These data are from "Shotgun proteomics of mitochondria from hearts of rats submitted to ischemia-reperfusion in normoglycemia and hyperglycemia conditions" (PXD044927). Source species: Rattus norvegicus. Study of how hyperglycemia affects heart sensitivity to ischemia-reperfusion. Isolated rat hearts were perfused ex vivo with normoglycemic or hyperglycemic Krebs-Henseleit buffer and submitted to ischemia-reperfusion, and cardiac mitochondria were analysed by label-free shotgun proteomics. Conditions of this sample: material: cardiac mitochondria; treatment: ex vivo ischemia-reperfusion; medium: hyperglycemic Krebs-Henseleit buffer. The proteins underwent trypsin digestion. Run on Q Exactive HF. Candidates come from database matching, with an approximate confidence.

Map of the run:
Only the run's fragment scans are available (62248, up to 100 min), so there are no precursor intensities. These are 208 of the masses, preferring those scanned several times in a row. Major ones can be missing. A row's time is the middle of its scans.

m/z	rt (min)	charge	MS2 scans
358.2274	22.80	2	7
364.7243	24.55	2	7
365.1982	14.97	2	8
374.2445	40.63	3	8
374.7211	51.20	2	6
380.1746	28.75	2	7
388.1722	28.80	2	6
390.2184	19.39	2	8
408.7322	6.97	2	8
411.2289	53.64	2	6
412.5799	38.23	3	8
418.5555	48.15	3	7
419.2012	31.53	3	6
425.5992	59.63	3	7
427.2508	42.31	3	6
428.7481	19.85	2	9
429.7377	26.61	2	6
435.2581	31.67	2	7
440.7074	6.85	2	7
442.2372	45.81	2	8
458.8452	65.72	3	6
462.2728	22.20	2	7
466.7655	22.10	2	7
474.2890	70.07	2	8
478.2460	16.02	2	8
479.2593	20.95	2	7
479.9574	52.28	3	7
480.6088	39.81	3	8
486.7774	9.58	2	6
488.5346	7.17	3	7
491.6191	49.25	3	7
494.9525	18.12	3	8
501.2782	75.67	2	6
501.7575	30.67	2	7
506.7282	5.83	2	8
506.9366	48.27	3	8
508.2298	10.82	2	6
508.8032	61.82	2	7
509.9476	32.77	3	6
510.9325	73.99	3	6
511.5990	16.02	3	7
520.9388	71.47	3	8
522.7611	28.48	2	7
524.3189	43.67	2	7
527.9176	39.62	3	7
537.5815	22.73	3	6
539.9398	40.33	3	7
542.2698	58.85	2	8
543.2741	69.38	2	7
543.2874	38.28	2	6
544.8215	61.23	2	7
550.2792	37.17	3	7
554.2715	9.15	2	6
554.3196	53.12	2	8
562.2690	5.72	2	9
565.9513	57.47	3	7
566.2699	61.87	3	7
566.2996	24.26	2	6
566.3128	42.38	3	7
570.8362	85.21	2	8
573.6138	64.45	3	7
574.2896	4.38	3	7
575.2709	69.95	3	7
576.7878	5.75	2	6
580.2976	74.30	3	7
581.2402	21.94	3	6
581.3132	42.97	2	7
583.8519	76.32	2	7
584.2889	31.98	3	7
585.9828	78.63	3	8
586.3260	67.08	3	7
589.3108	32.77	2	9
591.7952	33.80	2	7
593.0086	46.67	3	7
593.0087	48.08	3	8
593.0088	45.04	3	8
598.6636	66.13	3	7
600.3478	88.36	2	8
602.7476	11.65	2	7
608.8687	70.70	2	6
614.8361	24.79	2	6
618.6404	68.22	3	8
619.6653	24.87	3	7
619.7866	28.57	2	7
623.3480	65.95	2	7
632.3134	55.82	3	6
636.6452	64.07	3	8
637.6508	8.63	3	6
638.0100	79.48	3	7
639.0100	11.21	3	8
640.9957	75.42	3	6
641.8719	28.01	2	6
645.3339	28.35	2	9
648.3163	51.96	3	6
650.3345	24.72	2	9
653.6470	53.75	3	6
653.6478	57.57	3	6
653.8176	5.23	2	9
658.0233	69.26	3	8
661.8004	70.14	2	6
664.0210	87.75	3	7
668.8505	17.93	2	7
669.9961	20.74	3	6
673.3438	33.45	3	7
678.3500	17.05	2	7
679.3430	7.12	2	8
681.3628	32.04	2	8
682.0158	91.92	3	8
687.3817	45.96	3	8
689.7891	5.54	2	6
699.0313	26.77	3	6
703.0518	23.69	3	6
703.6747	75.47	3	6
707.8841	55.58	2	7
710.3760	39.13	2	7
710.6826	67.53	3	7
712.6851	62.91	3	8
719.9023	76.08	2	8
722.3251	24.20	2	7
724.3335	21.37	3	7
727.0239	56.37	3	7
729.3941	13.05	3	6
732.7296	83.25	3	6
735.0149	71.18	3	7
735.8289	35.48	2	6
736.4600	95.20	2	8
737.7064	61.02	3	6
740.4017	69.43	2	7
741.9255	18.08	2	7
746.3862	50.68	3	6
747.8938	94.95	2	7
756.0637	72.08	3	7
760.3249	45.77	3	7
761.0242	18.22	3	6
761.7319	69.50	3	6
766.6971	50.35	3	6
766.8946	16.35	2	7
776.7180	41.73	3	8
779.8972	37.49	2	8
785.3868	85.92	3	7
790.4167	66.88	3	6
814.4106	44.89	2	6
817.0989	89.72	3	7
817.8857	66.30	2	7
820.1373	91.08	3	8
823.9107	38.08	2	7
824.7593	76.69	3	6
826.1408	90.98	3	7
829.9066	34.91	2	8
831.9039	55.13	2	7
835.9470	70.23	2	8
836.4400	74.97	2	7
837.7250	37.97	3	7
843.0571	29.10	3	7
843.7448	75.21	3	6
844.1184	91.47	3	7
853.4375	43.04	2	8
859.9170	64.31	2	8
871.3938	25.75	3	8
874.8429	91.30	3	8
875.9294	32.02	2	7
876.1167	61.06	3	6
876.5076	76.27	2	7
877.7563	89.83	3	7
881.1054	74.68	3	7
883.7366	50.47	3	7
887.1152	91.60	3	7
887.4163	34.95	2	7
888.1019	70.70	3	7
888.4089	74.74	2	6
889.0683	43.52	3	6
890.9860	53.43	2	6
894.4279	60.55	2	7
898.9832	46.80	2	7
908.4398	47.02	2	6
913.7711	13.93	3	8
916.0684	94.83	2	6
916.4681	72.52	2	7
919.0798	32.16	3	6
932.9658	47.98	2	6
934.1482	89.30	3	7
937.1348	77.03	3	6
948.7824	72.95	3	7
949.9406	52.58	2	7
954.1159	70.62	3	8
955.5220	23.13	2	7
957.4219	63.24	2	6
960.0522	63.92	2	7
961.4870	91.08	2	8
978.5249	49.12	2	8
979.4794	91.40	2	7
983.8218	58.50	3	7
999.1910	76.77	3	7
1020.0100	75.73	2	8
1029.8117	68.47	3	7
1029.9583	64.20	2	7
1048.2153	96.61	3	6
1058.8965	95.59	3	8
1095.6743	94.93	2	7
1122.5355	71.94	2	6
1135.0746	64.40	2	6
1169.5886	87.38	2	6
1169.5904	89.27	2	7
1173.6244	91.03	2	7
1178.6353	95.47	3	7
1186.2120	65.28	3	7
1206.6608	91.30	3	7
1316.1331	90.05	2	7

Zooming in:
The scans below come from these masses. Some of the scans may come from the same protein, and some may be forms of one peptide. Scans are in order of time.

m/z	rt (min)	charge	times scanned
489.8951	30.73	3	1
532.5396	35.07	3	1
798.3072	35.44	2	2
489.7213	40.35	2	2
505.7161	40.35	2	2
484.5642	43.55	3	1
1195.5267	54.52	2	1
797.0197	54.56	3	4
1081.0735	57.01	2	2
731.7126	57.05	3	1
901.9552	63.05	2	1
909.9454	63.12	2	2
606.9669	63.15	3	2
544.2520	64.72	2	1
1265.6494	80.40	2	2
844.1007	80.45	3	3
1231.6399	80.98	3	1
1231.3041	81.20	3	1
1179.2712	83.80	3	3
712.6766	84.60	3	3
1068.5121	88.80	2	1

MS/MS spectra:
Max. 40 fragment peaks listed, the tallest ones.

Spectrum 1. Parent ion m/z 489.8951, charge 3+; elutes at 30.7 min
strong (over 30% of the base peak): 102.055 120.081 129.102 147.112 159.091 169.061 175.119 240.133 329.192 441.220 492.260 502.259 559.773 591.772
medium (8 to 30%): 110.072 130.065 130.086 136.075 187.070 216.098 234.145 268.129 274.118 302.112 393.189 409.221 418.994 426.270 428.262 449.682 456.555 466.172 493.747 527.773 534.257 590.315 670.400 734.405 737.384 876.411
Proposed peptides:
- EGVDWM[Oxidation]NKVM[Oxidation]AR (99%)
Source protein: NADH dehydrogenase [ubiquinone] flavoprotein 1, mitochondrial (Ndufv1, A0A8I6ALF5)
Interpreted peaks:
102.055 → a1
159.091 → imm W
169.061 → b2-H2O
175.119 → y1
187.070 → b2
268.129 → b3-H2O
329.192 → y3-CH4SO
393.189 → y3
409.221 → y7-CH4SO++
428.262 → y4-CH4SO
441.220 → y7++
492.260 → y4
502.259 → y8-CH4SO++
534.257 → y8++
559.773 → y9-CH4SO++
591.772 → y9++
670.400 → y6-CH4SO
734.405 → y6

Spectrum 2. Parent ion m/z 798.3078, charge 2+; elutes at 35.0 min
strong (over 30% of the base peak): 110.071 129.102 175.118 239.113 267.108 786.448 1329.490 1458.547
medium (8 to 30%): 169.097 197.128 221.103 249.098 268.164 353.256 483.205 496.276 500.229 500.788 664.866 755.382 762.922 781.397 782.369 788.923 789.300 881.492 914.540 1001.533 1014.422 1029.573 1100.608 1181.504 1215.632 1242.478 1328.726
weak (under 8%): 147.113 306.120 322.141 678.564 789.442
Proposed peptides:
- HESC[Nethylmaleimide]GQC[Nethylmaleimide]TPC[Nethylmaleimide]R (99%)
Source protein: NADH dehydrogenase [ubiquinone] flavoprotein 1, mitochondrial (Ndufv1, A0A8I6ALF5)
Interpreted peaks:
110.071 → imm H
175.118 → y1
239.113 → a2
249.098 → b2-H2O
267.108 → b2
483.205 → y3-NH3
500.229 → y3
789.300 → precursor-H2O++
1014.422 → y7
1242.478 → y8
1329.490 → y9
1458.547 → y10

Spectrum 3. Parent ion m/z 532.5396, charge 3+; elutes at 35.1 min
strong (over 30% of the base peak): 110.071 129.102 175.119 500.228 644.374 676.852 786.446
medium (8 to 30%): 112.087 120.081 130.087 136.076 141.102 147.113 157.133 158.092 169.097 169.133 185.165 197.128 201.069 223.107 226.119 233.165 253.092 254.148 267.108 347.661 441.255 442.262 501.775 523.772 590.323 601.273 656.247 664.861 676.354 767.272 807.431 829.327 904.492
Same neutral mass as scan 2, at another charge and at about the same time. Shared peaks include scan 2's b2, y1 and y3.
Proposed peptides:
- HESC[Nethylmaleimide]GQC[Nethylmaleimide]TPC[Nethylmaleimide]R (99%)
Source protein: NADH dehydrogenase [ubiquinone] flavoprotein 1, mitochondrial (Ndufv1, A0A8I6ALF5)
Interpreted peaks:
110.071 → imm H
112.087 → imm R-NH3
158.092 → y1-NH3
175.119 → y1
267.108 → b2
500.228 → y3
601.273 → y4
656.247 → y9-H2O++
767.272 → b6
829.327 → y5

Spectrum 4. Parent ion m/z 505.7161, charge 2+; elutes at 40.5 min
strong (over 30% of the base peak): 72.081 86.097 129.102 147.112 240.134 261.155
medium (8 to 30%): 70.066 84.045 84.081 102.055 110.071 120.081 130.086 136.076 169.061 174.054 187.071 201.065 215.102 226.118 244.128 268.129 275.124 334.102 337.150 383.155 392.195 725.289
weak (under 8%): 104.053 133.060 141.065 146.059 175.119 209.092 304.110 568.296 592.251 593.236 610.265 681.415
Proposed peptides:
- EGVDW[Dioxidation]MNK (90%)
Source protein: NADH dehydrogenase [ubiquinone] flavoprotein 1, mitochondrial (Ndufv1, A0A8I6ALF5)
Interpreted peaks:
72.081 → imm V
84.045 → imm E-H2O
84.081 → imm K-NH3
102.055 → a1
104.053 → imm M
129.102 → y1-H2O
130.086 → y1-NH3
147.112 → y1
169.061 → b2-H2O
187.071 → b2
215.102 → internal VD
244.128 → y2-NH3
261.155 → y2
268.129 → b3-H2O
334.102 → internal DW[Dioxidation]
383.155 → b4-H2O
392.195 → y3
592.251 → y4-H2O
593.236 → y4-NH3
610.265 → y4
725.289 → y5

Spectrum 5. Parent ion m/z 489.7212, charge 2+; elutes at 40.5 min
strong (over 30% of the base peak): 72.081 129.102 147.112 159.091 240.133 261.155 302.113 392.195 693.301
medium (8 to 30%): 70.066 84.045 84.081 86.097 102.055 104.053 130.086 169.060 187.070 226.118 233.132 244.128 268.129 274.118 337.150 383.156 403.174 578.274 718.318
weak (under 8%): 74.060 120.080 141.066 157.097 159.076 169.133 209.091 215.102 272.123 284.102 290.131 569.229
Relative to scan 4, the neutral mass is about 31.99 Da lighter. Shared peaks include scan 4's b2, y1, y2 and y3. Moved by the same mass: that scan's y4 to 578.274, y5 to 693.301.
Proposed peptides:
- EGVDWMNK (99%)
Source protein: NADH dehydrogenase [ubiquinone] flavoprotein 1, mitochondrial (Ndufv1, A0A8I6ALF5)
Interpreted peaks:
72.081 → imm V
84.045 → imm E-H2O
84.081 → imm K-NH3
102.055 → a1
104.053 → imm M
129.102 → y1-H2O
130.086 → y1-NH3
147.112 → y1
157.097 → internal GV
159.076 → a2
159.091 → imm W
169.060 → b2-H2O
187.070 → b2
215.102 → internal VD
244.128 → y2-NH3
261.155 → y2
268.129 → b3-H2O
272.123 → internal GVD
274.118 → internal DW-CO
302.113 → internal DW
383.156 → b4-H2O
392.195 → y3
569.229 → b5-H2O
578.274 → y4
693.301 → y5

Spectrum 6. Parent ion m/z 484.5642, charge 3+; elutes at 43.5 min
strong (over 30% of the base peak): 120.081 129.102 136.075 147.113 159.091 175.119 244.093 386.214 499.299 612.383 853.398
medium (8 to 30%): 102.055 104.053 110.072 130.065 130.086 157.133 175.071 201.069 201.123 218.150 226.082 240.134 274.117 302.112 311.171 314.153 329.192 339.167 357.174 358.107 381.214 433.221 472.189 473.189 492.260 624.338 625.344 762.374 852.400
Against scan 1, this peptide measures about 15.99 Da lighter. Shared peaks include that scan's y1 and y4. Shifted by that mass, divided by the ion's charge: scan 1's y7++ to 433.221.
Proposed peptides:
- EGVDWMNKVM[Oxidation]AR (85%)
- another sequence or form (15%)
Source protein: NADH dehydrogenase [ubiquinone] flavoprotein 1, mitochondrial (Ndufv1, A0A8I6ALF5)
Interpreted peaks:
102.055 → a1
104.053 → imm M
159.091 → imm W
175.119 → y1
329.192 → y3-CH4SO
433.221 → y7++
492.260 → y4

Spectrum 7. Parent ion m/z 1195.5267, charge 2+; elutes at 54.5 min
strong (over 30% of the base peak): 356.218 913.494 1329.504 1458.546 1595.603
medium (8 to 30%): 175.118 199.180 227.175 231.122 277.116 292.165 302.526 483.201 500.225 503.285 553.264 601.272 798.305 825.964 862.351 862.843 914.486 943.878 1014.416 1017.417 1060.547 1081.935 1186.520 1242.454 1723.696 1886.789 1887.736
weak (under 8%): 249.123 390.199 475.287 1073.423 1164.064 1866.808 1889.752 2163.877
Proposed peptides:
- LIEFYKHESC[Nethylmaleimide]GQC[Nethylmaleimide]TPC[Nethylmaleimide]R isolated at M+1 (99%)
Source protein: NADH dehydrogenase [ubiquinone] flavoprotein 1, mitochondrial (Ndufv1, A0A8I6ALF5)
Interpreted peaks:
175.118 → y1
199.180 → a2
227.175 → b2
249.123 → internal EF-CO
277.116 → internal EF
292.165 → internal YK
356.218 → b3
390.199 → internal IEF
483.201 → y3-NH3
500.225 → y3
503.285 → b4
553.264 → internal IEFY
601.272 → y4
798.305 → y11++
862.351 → y12++
913.494 → b7-H2O
914.486 → b7-NH3
943.878 → y13++
1014.416 → y7
1017.417 → y14++
1060.547 → b8
1073.423 → y15-NH3++
1081.935 → y15++
1186.520 → precursor-NH3++
1242.454 → y8
1329.504 → y9
1458.546 → y10
1595.603 → y11
1723.696 → y12

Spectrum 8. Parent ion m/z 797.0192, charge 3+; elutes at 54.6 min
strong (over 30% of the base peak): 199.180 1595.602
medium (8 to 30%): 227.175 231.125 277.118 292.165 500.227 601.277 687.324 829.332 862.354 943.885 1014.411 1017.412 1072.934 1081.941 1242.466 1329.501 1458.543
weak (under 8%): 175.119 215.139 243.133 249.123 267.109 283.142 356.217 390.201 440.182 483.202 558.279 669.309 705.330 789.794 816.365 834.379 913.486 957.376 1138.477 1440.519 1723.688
Compared with scan 2, the neutral mass is about 793.43 Da heavier. The peaks in common include that scan's y1, y3, y7, y8, y9 and y10.
Proposed peptides:
- LIEFYKHESC[Nethylmaleimide]GQC[Nethylmaleimide]TPC[Nethylmaleimide]R (99%)
Source protein: NADH dehydrogenase [ubiquinone] flavoprotein 1, mitochondrial (Ndufv1, A0A8I6ALF5)
Interpreted peaks:
175.119 → y1
199.180 → a2
215.139 → internal IE-CO
227.175 → b2
243.133 → internal IE
249.123 → internal EF-CO
267.109 → internal HE
277.118 → internal EF
292.165 → internal YK
356.217 → b3
390.201 → internal IEF
440.182 → internal EFY
483.202 → y3-NH3
500.227 → y3
601.277 → y4
789.794 → y11-NH3++
829.332 → y5
862.354 → y12++
913.486 → b7-H2O
943.885 → y13++
1014.411 → y7
1017.412 → y14++
1072.934 → y15-H2O++
1081.941 → y15++
1138.477 → y16++
1242.466 → y8
1329.501 → y9
1440.519 → y10-H2O
1458.543 → y10
1595.602 → y11
1723.688 → y12

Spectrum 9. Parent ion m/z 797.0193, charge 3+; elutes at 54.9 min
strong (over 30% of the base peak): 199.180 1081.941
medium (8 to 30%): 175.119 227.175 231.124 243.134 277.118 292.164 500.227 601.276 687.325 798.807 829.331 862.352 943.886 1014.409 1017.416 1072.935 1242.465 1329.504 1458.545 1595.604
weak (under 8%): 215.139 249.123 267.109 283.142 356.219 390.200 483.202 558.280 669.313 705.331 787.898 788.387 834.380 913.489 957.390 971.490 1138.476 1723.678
Same precursor as scan 8 and at about the same time. The peaks in common include scan 8's y10, y11, y12, y12++, y13++, y14++, y15++ and y16++.
Proposed peptides:
- LIEFYKHESC[Nethylmaleimide]GQC[Nethylmaleimide]TPC[Nethylmaleimide]R (99%)
Source protein: NADH dehydrogenase [ubiquinone] flavoprotein 1, mitochondrial (Ndufv1, A0A8I6ALF5)
Interpreted peaks:
175.119 → y1
199.180 → a2
215.139 → internal IE-CO
227.175 → b2
243.134 → internal IE
249.123 → internal EF-CO
267.109 → internal HE
277.118 → internal EF
292.164 → internal YK
356.219 → b3
390.200 → internal IEF
483.202 → y3-NH3
500.227 → y3
601.276 → y4
829.331 → y5
862.352 → y12++
913.489 → b7-H2O
943.886 → y13++
957.390 → y6
1014.409 → y7
1017.416 → y14++
1072.935 → y15-H2O++
1081.941 → y15++
1138.476 → y16++
1242.465 → y8
1329.504 → y9
1458.545 → y10
1595.604 → y11
1723.678 → y12

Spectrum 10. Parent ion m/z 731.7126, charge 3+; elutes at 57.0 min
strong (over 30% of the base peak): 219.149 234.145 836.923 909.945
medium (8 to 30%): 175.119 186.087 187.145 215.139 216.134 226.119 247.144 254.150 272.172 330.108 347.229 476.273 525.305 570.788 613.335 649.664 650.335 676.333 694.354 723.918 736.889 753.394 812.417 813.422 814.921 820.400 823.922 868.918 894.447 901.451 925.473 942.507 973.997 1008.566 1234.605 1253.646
Proposed peptides:
- FVKGDARPAEIDSLW[Dioxidation]EISK (90%)
Source protein: NADH dehydrogenase [ubiquinone] flavoprotein 1, mitochondrial (Ndufv1, A0A8I6ALF5)
Interpreted peaks:
216.134 → y2-H2O
219.149 → a2
234.145 → y2
247.144 → b2
347.229 → y3
476.273 → y4
649.664 → y17+++
650.335 → b12++
676.333 → y5-H2O
814.921 → y14-H2O++
823.922 → y14++
894.447 → y7
909.945 → y16++
925.473 → b9-NH3
942.507 → b9
973.997 → y17++
1234.605 → y10-NH3

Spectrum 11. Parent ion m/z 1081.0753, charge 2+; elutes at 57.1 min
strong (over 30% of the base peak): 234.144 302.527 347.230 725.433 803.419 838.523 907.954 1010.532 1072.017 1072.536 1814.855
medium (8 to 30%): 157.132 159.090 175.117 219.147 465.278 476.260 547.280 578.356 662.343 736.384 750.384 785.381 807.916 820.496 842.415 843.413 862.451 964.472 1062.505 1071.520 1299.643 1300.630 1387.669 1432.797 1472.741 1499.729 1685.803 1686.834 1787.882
Relative to scan 10, the neutral mass is about 31.98 Da lighter. Shared peaks include that scan's y2 and y3. Shifted by that mass, divided by the ion's charge: that scan's y7 to 862.451, y14++ to 807.916.
Proposed peptides:
- FVKGDARPAEIDSLWEISK (90%)
Source protein: NADH dehydrogenase [ubiquinone] flavoprotein 1, mitochondrial (Ndufv1, A0A8I6ALF5)
Interpreted peaks:
159.090 → imm W
219.147 → a2
234.144 → y2
347.230 → y3
476.260 → y4
547.280 → b5
662.343 → y5
750.384 → b14++
807.916 → y14++
843.413 → b15++
862.451 → y7
907.954 → b16++
964.472 → b17++
1072.536 → precursor-NH3++
1299.643 → b12
1387.669 → y12
1814.855 → b16

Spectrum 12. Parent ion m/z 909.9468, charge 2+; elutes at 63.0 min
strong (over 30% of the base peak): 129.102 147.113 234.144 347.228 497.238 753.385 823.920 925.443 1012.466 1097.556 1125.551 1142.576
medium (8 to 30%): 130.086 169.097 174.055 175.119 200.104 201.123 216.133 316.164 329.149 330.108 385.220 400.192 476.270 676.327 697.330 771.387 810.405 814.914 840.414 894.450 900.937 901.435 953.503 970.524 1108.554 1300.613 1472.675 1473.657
Against scan 10, the neutral mass is about 374.24 Da lighter. Recurring here: scan 10's y2, y3, y4, y7 and y14++.
Proposed peptides:
- GDARPAEIDSLW[Dioxidation]EISK (90%)
Source protein: NADH dehydrogenase [ubiquinone] flavoprotein 1, mitochondrial (Ndufv1, A0A8I6ALF5)
Interpreted peaks:
129.102 → y1-H2O
130.086 → y1-NH3
147.113 → y1
169.097 → internal PA
201.123 → internal SL
216.133 → y2-H2O
234.144 → y2
347.228 → y3
400.192 → b4
476.270 → y4
497.238 → b5
676.327 → y5-H2O
697.330 → b7
810.405 → b8
814.914 → y14-H2O++
823.920 → y14++
894.450 → y7
900.937 → precursor-H2O++
901.435 → precursor-NH3++
925.443 → b9
1012.466 → b10
1097.556 → a11
1125.551 → b11
1472.675 → b13

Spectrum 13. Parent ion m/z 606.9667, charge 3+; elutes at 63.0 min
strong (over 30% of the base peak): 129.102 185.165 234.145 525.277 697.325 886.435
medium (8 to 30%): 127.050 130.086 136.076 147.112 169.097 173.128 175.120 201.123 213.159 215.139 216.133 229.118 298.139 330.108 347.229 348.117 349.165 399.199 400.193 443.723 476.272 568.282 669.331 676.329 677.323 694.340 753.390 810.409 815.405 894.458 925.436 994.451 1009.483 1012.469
The same neutral mass as scan 12, at another charge and at about the same time. Shared peaks include scan 12's b8, b9, b10, y1, y2, y3, y4 and y7.
Proposed peptides:
- GDARPAEIDSLW[Dioxidation]EISK (90%)
Source protein: NADH dehydrogenase [ubiquinone] flavoprotein 1, mitochondrial (Ndufv1, A0A8I6ALF5)
Interpreted peaks:
129.102 → y1-H2O
130.086 → y1-NH3
147.112 → y1
169.097 → internal PA
173.128 → internal SL-CO
201.123 → internal SL
216.133 → y2-H2O
229.118 → internal ID
234.145 → y2
298.139 → internal PAE
330.108 → internal W[Dioxidation]E-H2O
347.229 → y3
348.117 → internal W[Dioxidation]E
349.165 → b7++
400.193 → b4
476.272 → y4
568.282 → b6
669.331 → a7
676.329 → y5-H2O
694.340 → y5
697.325 → b7
810.409 → b8
815.405 → y14-NH3++
894.458 → y7
925.436 → b9
994.451 → b10-H2O
1009.483 → y8
1012.469 → b10

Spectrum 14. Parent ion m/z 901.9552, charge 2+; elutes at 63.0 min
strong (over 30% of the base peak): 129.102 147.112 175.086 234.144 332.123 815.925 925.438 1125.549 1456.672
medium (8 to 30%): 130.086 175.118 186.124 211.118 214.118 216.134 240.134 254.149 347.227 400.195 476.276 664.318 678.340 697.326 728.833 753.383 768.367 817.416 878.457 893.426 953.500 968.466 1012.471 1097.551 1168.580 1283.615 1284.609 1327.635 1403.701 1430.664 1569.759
Against scan 13, the neutral mass is about 15.98 Da lighter. Shared peaks include that scan's b4, b7, b9, b10, y1, y2, y3 and y4. Shifted by that mass: scan 13's y7 to 878.457.
Proposed peptides:
- GDARPAEIDSLW[Oxidation]EISK (90%)
Source protein: NADH dehydrogenase [ubiquinone] flavoprotein 1, mitochondrial (Ndufv1, A0A8I6ALF5)
Interpreted peaks:
129.102 → y1-H2O
130.086 → y1-NH3
147.112 → y1
216.134 → y2-H2O
234.144 → y2
332.123 → internal W[Oxidation]E
347.227 → y3
400.195 → b4
476.276 → y4
664.318 → b12++
678.340 → y5
697.326 → b7
728.833 → b13++
815.925 → y14++
878.457 → y7
893.426 → precursor-NH3++
925.438 → b9
1012.471 → b10
1125.549 → b11
1327.635 → b12
1403.701 → y12
1456.672 → b13
1569.759 → b14

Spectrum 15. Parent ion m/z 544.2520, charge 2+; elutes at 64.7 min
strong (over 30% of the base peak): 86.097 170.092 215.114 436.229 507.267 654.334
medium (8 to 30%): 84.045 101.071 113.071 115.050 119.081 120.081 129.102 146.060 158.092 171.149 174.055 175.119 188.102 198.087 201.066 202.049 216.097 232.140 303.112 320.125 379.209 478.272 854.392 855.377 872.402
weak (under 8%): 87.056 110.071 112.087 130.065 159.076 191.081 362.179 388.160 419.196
Proposed peptides:
- GGTW[Dioxidation]FAGFGR (90%)
Source protein: NADH dehydrogenase [ubiquinone] flavoprotein 1, mitochondrial (Ndufv1, A0A8I6ALF5)
Interpreted peaks:
87.056 → a2
112.087 → imm R-NH3
115.050 → b2
120.081 → imm F
158.092 → y1-NH3
159.076 → internal GT
175.119 → y1
188.102 → a3
198.087 → b3-H2O
215.114 → y2-NH3
216.097 → b3
232.140 → y2
320.125 → internal TW[Dioxidation]
362.179 → y3-NH3
379.209 → y3
436.229 → y4
507.267 → y5
654.334 → y6
855.377 → y7-NH3
872.402 → y7

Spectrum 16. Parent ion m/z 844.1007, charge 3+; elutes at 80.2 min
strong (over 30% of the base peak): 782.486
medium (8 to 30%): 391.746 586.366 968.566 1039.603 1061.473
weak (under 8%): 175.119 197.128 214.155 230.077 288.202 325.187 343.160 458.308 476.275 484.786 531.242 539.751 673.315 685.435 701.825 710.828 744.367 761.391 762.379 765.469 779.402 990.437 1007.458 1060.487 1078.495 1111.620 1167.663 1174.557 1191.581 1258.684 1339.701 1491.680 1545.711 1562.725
Proposed peptides:
- QIEGHTIC[Nethylmaleimide]ALGDGAAWPVQGLIR (99%)
Source protein: NADH dehydrogenase [ubiquinone] flavoprotein 1, mitochondrial (Ndufv1, A0A8I6ALF5)
Interpreted peaks:
175.119 → y1
197.128 → internal PV
214.155 → a2
230.077 → internal GDG
288.202 → y2
325.187 → internal PVQ
343.160 → internal LGDG
391.746 → y7++
458.308 → y4
476.275 → y8-NH3++
484.786 → y8++
531.242 → b9-NH3++
539.751 → b9++
586.366 → y5
673.315 → b12-H2O++
685.435 → y6
701.825 → b13-H2O++
710.828 → b13++
761.391 → b7-H2O
762.379 → b7-NH3
779.402 → b7
782.486 → y7
968.566 → y8
990.437 → b8-NH3
1007.458 → b8
1039.603 → y9
1060.487 → b9-H2O
1061.473 → b9-NH3
1078.495 → b9
1167.663 → y11
1174.557 → b10-NH3
1191.581 → b10
1339.701 → y13
1491.680 → b14
1562.725 → b15

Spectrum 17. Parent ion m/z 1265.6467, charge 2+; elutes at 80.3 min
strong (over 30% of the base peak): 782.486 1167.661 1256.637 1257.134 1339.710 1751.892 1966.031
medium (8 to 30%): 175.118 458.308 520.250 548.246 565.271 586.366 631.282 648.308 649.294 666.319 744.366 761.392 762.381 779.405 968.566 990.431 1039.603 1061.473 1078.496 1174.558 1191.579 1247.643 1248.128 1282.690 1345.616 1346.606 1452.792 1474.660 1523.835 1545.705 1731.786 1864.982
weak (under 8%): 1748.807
The same neutral mass as scan 16, in a different charge state and at about the same time. Recurring here: scan 16's y1, y4, y5, y7, y8, y9, y11 and y13.
Proposed peptides:
- QIEGHTIC[Nethylmaleimide]ALGDGAAWPVQGLIR (99%)
Source protein: NADH dehydrogenase [ubiquinone] flavoprotein 1, mitochondrial (Ndufv1, A0A8I6ALF5)
Interpreted peaks:
175.118 → y1
458.308 → y4
548.246 → b5-NH3
565.271 → b5
586.366 → y5
648.308 → b6-H2O
649.294 → b6-NH3
666.319 → b6
761.392 → b7-H2O
762.381 → b7-NH3
779.405 → b7
782.486 → y7
968.566 → y8
990.431 → b8-NH3
1039.603 → y9
1061.473 → b9-NH3
1078.496 → b9
1167.661 → y11
1174.558 → b10-NH3
1191.579 → b10
1256.637 → precursor-H2O++
1257.134 → precursor-NH3++
1282.690 → y12
1339.710 → y13
1345.616 → b12-H2O
1346.606 → b12-NH3
1452.792 → y14
1474.660 → b14-NH3
1523.835 → y15
1545.705 → b15-NH3
1731.786 → b16-NH3
1748.807 → b16
1751.892 → y16
1864.982 → y17
1966.031 → y18

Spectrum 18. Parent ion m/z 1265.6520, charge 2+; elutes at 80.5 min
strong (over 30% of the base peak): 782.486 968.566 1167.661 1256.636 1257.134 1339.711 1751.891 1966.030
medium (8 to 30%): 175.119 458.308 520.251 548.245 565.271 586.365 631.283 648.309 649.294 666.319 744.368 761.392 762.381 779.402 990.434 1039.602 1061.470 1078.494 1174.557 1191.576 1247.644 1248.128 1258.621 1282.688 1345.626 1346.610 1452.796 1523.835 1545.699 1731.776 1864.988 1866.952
The same neutral mass as scan 16, in a different charge state and at about the same time. Shared peaks include that scan's y1, y4, y5, y7, y8, y9, y11 and y13.
Proposed peptides:
- QIEGHTIC[Nethylmaleimide]ALGDGAAWPVQGLIR (99%)
Source protein: NADH dehydrogenase [ubiquinone] flavoprotein 1, mitochondrial (Ndufv1, A0A8I6ALF5)
Interpreted peaks:
175.119 → y1
458.308 → y4
548.245 → b5-NH3
565.271 → b5
586.365 → y5
648.309 → b6-H2O
649.294 → b6-NH3
666.319 → b6
761.392 → b7-H2O
762.381 → b7-NH3
779.402 → b7
782.486 → y7
968.566 → y8
990.434 → b8-NH3
1039.602 → y9
1061.470 → b9-NH3
1078.494 → b9
1167.661 → y11
1174.557 → b10-NH3
1191.576 → b10
1256.636 → precursor-H2O++
1257.134 → precursor-NH3++
1282.688 → y12
1339.711 → y13
1345.626 → b12-H2O
1346.610 → b12-NH3
1452.796 → y14
1523.835 → y15
1545.699 → b15-NH3
1731.776 → b16-NH3
1751.891 → y16
1966.030 → y18

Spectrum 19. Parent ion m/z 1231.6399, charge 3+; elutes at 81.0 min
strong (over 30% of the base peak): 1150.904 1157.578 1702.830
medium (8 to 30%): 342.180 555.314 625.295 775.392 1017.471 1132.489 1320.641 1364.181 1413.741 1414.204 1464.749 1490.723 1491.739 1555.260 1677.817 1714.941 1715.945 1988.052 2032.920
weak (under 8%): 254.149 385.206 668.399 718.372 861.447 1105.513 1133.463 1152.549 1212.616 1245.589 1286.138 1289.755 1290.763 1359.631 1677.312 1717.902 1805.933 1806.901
Proposed peptides:
- LKPPFPADVGVFGC[Nethylmaleimide]PTTVANVETVAVSPTIC[Nethylmaleimide]RR isolated at M+1 (60%)
- another sequence or form (40%)
Source protein: NADH dehydrogenase [ubiquinone] flavoprotein 1, mitochondrial (Ndufv1, A0A8I6ALF5), if the peptide is right
Interpreted peaks:
1150.904 → y31+++
1212.616 → y21++
1286.138 → y22++
1364.181 → y24++
1413.741 → y25++
1555.260 → y28++
1677.312 → y30++
1677.817 → y30++ 13C

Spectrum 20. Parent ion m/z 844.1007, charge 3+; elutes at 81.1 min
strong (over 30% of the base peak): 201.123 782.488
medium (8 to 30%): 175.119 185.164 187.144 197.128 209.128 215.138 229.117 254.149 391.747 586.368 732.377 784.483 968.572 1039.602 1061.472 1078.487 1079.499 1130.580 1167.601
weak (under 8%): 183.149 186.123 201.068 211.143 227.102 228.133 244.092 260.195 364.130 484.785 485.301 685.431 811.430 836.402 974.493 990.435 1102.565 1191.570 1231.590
Same precursor as scan 16. Shared peaks include scan 16's y1, y5, y6, y7, y7++, y8, y8++ and y9.
Proposed peptides:
- QIEGHTIC[Nethylmaleimide]ALGDGAAWPVQGLIR (90%)
Source protein: NADH dehydrogenase [ubiquinone] flavoprotein 1, mitochondrial (Ndufv1, A0A8I6ALF5)
Interpreted peaks:
175.119 → y1
187.144 → internal TI-CO
197.128 → internal PV
215.138 → internal TI
228.133 → internal VQ
244.092 → internal DGA
391.747 → y7++
484.785 → y8++
586.368 → y5
685.431 → y6
782.488 → y7
968.572 → y8
974.493 → y18-H2O++
990.435 → b8-NH3
1039.602 → y9
1061.472 → b9-NH3
1078.487 → b9
1079.499 → b9 13C
1191.570 → b10
1231.590 → b11-NH3

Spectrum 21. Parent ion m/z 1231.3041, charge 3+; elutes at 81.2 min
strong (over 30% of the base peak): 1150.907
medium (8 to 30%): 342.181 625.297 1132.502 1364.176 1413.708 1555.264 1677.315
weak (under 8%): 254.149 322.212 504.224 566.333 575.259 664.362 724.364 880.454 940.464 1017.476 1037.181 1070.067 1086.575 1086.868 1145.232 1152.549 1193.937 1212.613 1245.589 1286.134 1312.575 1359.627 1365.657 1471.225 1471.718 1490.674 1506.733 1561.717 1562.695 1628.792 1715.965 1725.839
Proposed peptides:
- LKPPFPADVGVFGC[Nethylmaleimide]PTTVANVETVAVSPTIC[Nethylmaleimide]RR (90%)
Source protein: NADH dehydrogenase [ubiquinone] flavoprotein 1, mitochondrial (Ndufv1, A0A8I6ALF5)
Interpreted peaks:
322.212 → b3-NH3
342.181 → internal PPF
566.333 → b5-NH3
625.297 → internal PPFPAD
664.362 → y11++
940.464 → y7-NH3
1070.067 → y19++
1150.907 → y31+++
1212.613 → y21++
1286.134 → y22++
1364.176 → y24++
1413.708 → y25++
1471.225 → y26++
1471.718 → y26++ 13C
1506.733 → y27++
1555.264 → y28++
1628.792 → y29++
1677.315 → y30++
1725.839 → y31++

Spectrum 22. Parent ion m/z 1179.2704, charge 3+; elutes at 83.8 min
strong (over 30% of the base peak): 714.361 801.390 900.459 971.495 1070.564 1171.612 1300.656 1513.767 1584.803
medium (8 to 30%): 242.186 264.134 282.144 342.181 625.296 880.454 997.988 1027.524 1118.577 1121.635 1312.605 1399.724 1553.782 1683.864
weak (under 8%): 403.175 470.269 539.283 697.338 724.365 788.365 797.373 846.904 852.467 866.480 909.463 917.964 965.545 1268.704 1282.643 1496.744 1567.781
Proposed peptides:
- LKPPFPADVGVFGC[Nethylmaleimide]PTTVANVETVAVSPTIC[Nethylmaleimide]R (99%)
Source protein: NADH dehydrogenase [ubiquinone] flavoprotein 1, mitochondrial (Ndufv1, A0A8I6ALF5)
Interpreted peaks:
242.186 → b2
342.181 → internal PPF
403.175 → y2
539.283 → internal PADVGV
625.296 → internal PPFPAD
697.338 → y5-NH3
714.361 → y5
801.390 → y6
866.480 → b8
900.459 → y7
917.964 → b17-H2O++
965.545 → b9
971.495 → y8
1070.564 → y9
1118.577 → b21++
1121.635 → b11
1171.612 → y10
1268.704 → b12
1282.643 → y11-H2O
1300.656 → y11
1399.724 → y12
1496.744 → y13-NH3
1513.767 → y13
1553.782 → b14
1567.781 → y14-NH3
1584.803 → y14
1683.864 → y15

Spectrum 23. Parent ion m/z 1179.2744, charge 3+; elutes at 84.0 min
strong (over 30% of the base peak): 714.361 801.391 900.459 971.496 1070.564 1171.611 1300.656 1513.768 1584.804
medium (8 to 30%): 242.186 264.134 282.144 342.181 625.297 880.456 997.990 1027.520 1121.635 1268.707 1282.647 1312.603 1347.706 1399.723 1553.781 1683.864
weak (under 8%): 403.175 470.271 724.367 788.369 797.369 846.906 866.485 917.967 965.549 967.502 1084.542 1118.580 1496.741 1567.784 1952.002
Same precursor as scan 22 and at about the same time. Recurring here: scan 22's y8, y9, y10, y11, y12, y13, y14 and y15.
Proposed peptides:
- LKPPFPADVGVFGC[Nethylmaleimide]PTTVANVETVAVSPTIC[Nethylmaleimide]R (99%)
Source protein: NADH dehydrogenase [ubiquinone] flavoprotein 1, mitochondrial (Ndufv1, A0A8I6ALF5)
Interpreted peaks:
242.186 → b2
342.181 → internal PPF
403.175 → y2
625.297 → internal PPFPAD
714.361 → y5
801.391 → y6
900.459 → y7
917.967 → b17-H2O++
965.549 → b9
967.502 → b18-H2O++
971.496 → y8
1070.564 → y9
1118.580 → b21++
1121.635 → b11
1171.611 → y10
1268.707 → b12
1282.647 → y11-H2O
1300.656 → y11
1399.723 → y12
1496.741 → y13-NH3
1513.768 → y13
1553.781 → b14
1567.784 → y14-NH3
1584.804 → y14
1683.864 → y15
1952.002 → b18

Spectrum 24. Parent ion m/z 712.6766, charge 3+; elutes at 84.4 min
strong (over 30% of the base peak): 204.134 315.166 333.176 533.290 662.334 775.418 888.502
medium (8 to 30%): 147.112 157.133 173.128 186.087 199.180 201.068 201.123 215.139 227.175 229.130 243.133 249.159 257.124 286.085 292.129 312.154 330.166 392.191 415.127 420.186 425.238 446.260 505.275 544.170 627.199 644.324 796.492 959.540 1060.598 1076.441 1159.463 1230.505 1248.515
Proposed peptides:
- GAGAYIC[Nethylmaleimide]GEETALIESIEGK (99%)
Source protein: NADH dehydrogenase [ubiquinone] flavoprotein 1, mitochondrial (Ndufv1, A0A8I6ALF5)
Interpreted peaks:
147.112 → y1
173.128 → internal SI-CO
186.087 → b3
199.180 → internal LI-CO
201.123 → internal SI
204.134 → y2
215.139 → internal IE-CO
227.175 → internal LI
229.130 → a4
243.133 → internal IE
257.124 → b4
286.085 → internal C[Nethylmaleimide]G
292.129 → internal GAY
312.154 → internal IES-H2O
315.166 → y3-H2O
330.166 → internal IES
333.176 → y3
392.191 → a5
415.127 → internal C[Nethylmaleimide]GE
420.186 → b5
446.260 → y4
533.290 → y5
544.170 → internal C[Nethylmaleimide]GEE
644.324 → y6-H2O
662.334 → y6
775.418 → y7
888.502 → y8
959.540 → y9
1076.441 → b10
1159.463 → b11-H2O
1230.505 → b12-H2O
1248.515 → b12

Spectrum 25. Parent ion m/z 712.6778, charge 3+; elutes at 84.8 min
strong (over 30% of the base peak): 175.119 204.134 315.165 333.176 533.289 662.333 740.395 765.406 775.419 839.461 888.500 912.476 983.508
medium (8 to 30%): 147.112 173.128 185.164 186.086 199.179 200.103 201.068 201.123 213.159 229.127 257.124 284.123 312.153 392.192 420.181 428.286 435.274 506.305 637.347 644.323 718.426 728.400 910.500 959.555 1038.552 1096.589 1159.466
The same precursor as scan 24 and at about the same time. Recurring here: that scan's b4, y1, y2, y3, y5, y6, y7 and y8.
Proposed peptides:
- GAGAYIC[Nethylmaleimide]GEETALIESIEGK (99%)
Source protein: NADH dehydrogenase [ubiquinone] flavoprotein 1, mitochondrial (Ndufv1, A0A8I6ALF5)
Interpreted peaks:
147.112 → y1
173.128 → internal SI-CO
186.086 → b3
200.103 → internal AGA
201.123 → internal SI
204.134 → y2
229.127 → a4
257.124 → b4
315.165 → y3-H2O
333.176 → y3
533.289 → y5
644.323 → y6-H2O
662.333 → y6
775.419 → y7
888.500 → y8
1159.466 → b11-H2O
Apparently also in the isolation window: KQLSPDAVAQLAFQMAFLR, charge 3, m/z 712.05; its peaks: y1 175.119, y4 506.305, y5 637.347, b7 740.395, y6 765.406, b8 839.461, b9 910.500, y7 912.476, y8 983.508, b10 1038.552, y9 1096.589

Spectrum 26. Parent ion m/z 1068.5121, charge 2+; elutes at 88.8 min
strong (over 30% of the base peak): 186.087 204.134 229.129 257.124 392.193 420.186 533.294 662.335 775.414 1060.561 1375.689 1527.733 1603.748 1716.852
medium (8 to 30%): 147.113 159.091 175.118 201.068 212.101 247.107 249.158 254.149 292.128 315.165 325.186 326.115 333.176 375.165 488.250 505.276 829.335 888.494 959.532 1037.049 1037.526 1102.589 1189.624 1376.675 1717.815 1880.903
Same neutral mass as scan 24, at another charge, but 4 min later. Shared peaks include that scan's y1, y2, y3, y5, y6, y7, y8 and y9.
Proposed peptides:
- GAGAYIC[Nethylmaleimide]GEETALIESIEGK (99%)
Source protein: NADH dehydrogenase [ubiquinone] flavoprotein 1, mitochondrial (Ndufv1, A0A8I6ALF5)
Interpreted peaks:
147.113 → y1
186.087 → b3
204.134 → y2
229.129 → a4
257.124 → b4
292.128 → internal GAY
315.165 → y3-H2O
333.176 → y3
392.193 → a5
420.186 → b5
533.294 → y5
662.335 → y6
775.414 → y7
888.494 → y8
959.532 → y9
1189.624 → y11
1375.689 → y13
1603.748 → b15
1716.852 → y15

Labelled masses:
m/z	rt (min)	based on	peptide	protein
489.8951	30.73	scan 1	EGVDWM[Oxidation]NKVM[Oxidation]AR	Ndufv1
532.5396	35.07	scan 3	HESC[Nethylmaleimide]GQC[Nethylmaleimide]TPC[Nethylmaleimide]R	Ndufv1
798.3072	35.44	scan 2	HESC[Nethylmaleimide]GQC[Nethylmaleimide]TPC[Nethylmaleimide]R	Ndufv1
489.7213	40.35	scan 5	EGVDWMNK	Ndufv1
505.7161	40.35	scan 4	EGVDW[Dioxidation]MNK	Ndufv1
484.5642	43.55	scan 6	EGVDWMNKVM[Oxidation]AR	Ndufv1
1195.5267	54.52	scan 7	LIEFYKHESC[Nethylmaleimide]GQC[Nethylmaleimide]TPC[Nethylmaleimide]R isolated at M+1	Ndufv1
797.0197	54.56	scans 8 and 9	LIEFYKHESC[Nethylmaleimide]GQC[Nethylmaleimide]TPC[Nethylmaleimide]R	Ndufv1
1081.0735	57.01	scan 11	FVKGDARPAEIDSLWEISK	Ndufv1
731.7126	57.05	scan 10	FVKGDARPAEIDSLW[Dioxidation]EISK	Ndufv1
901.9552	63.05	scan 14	GDARPAEIDSLW[Oxidation]EISK	Ndufv1
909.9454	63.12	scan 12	GDARPAEIDSLW[Dioxidation]EISK	Ndufv1
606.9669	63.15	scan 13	GDARPAEIDSLW[Dioxidation]EISK	Ndufv1
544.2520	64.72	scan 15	GGTW[Dioxidation]FAGFGR	Ndufv1
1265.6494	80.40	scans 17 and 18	QIEGHTIC[Nethylmaleimide]ALGDGAAWPVQGLIR	Ndufv1
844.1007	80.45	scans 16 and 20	QIEGHTIC[Nethylmaleimide]ALGDGAAWPVQGLIR	Ndufv1
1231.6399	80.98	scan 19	LKPPFPADVGVFGC[Nethylmaleimide]PTTVANVETVAVSPTIC[Nethylmaleimide]RR isolated at M+1 (uncertain)	Ndufv1, if the peptide is right
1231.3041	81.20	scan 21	LKPPFPADVGVFGC[Nethylmaleimide]PTTVANVETVAVSPTIC[Nethylmaleimide]RR	Ndufv1
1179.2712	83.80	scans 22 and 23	LKPPFPADVGVFGC[Nethylmaleimide]PTTVANVETVAVSPTIC[Nethylmaleimide]R	Ndufv1
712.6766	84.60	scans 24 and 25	GAGAYIC[Nethylmaleimide]GEETALIESIEGK	Ndufv1
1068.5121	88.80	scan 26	GAGAYIC[Nethylmaleimide]GEETALIESIEGK	Ndufv1

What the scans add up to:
- Scans 1, 2, 3, 4, 5, 6, 7, 8, 9, 10, 11, 12, 13, 14, 15, 16, 17, 18, 20, 21, 22, 23, 24, 25 and 26: 11 peptides of NADH dehydrogenase [ubiquinone] flavoprotein 1, mitochondrial (Ndufv1, A0A8I6ALF5). These scans cover residues 200-219, 225-267 and 370-440 of its 464 residues. Scan 19 may belong here too.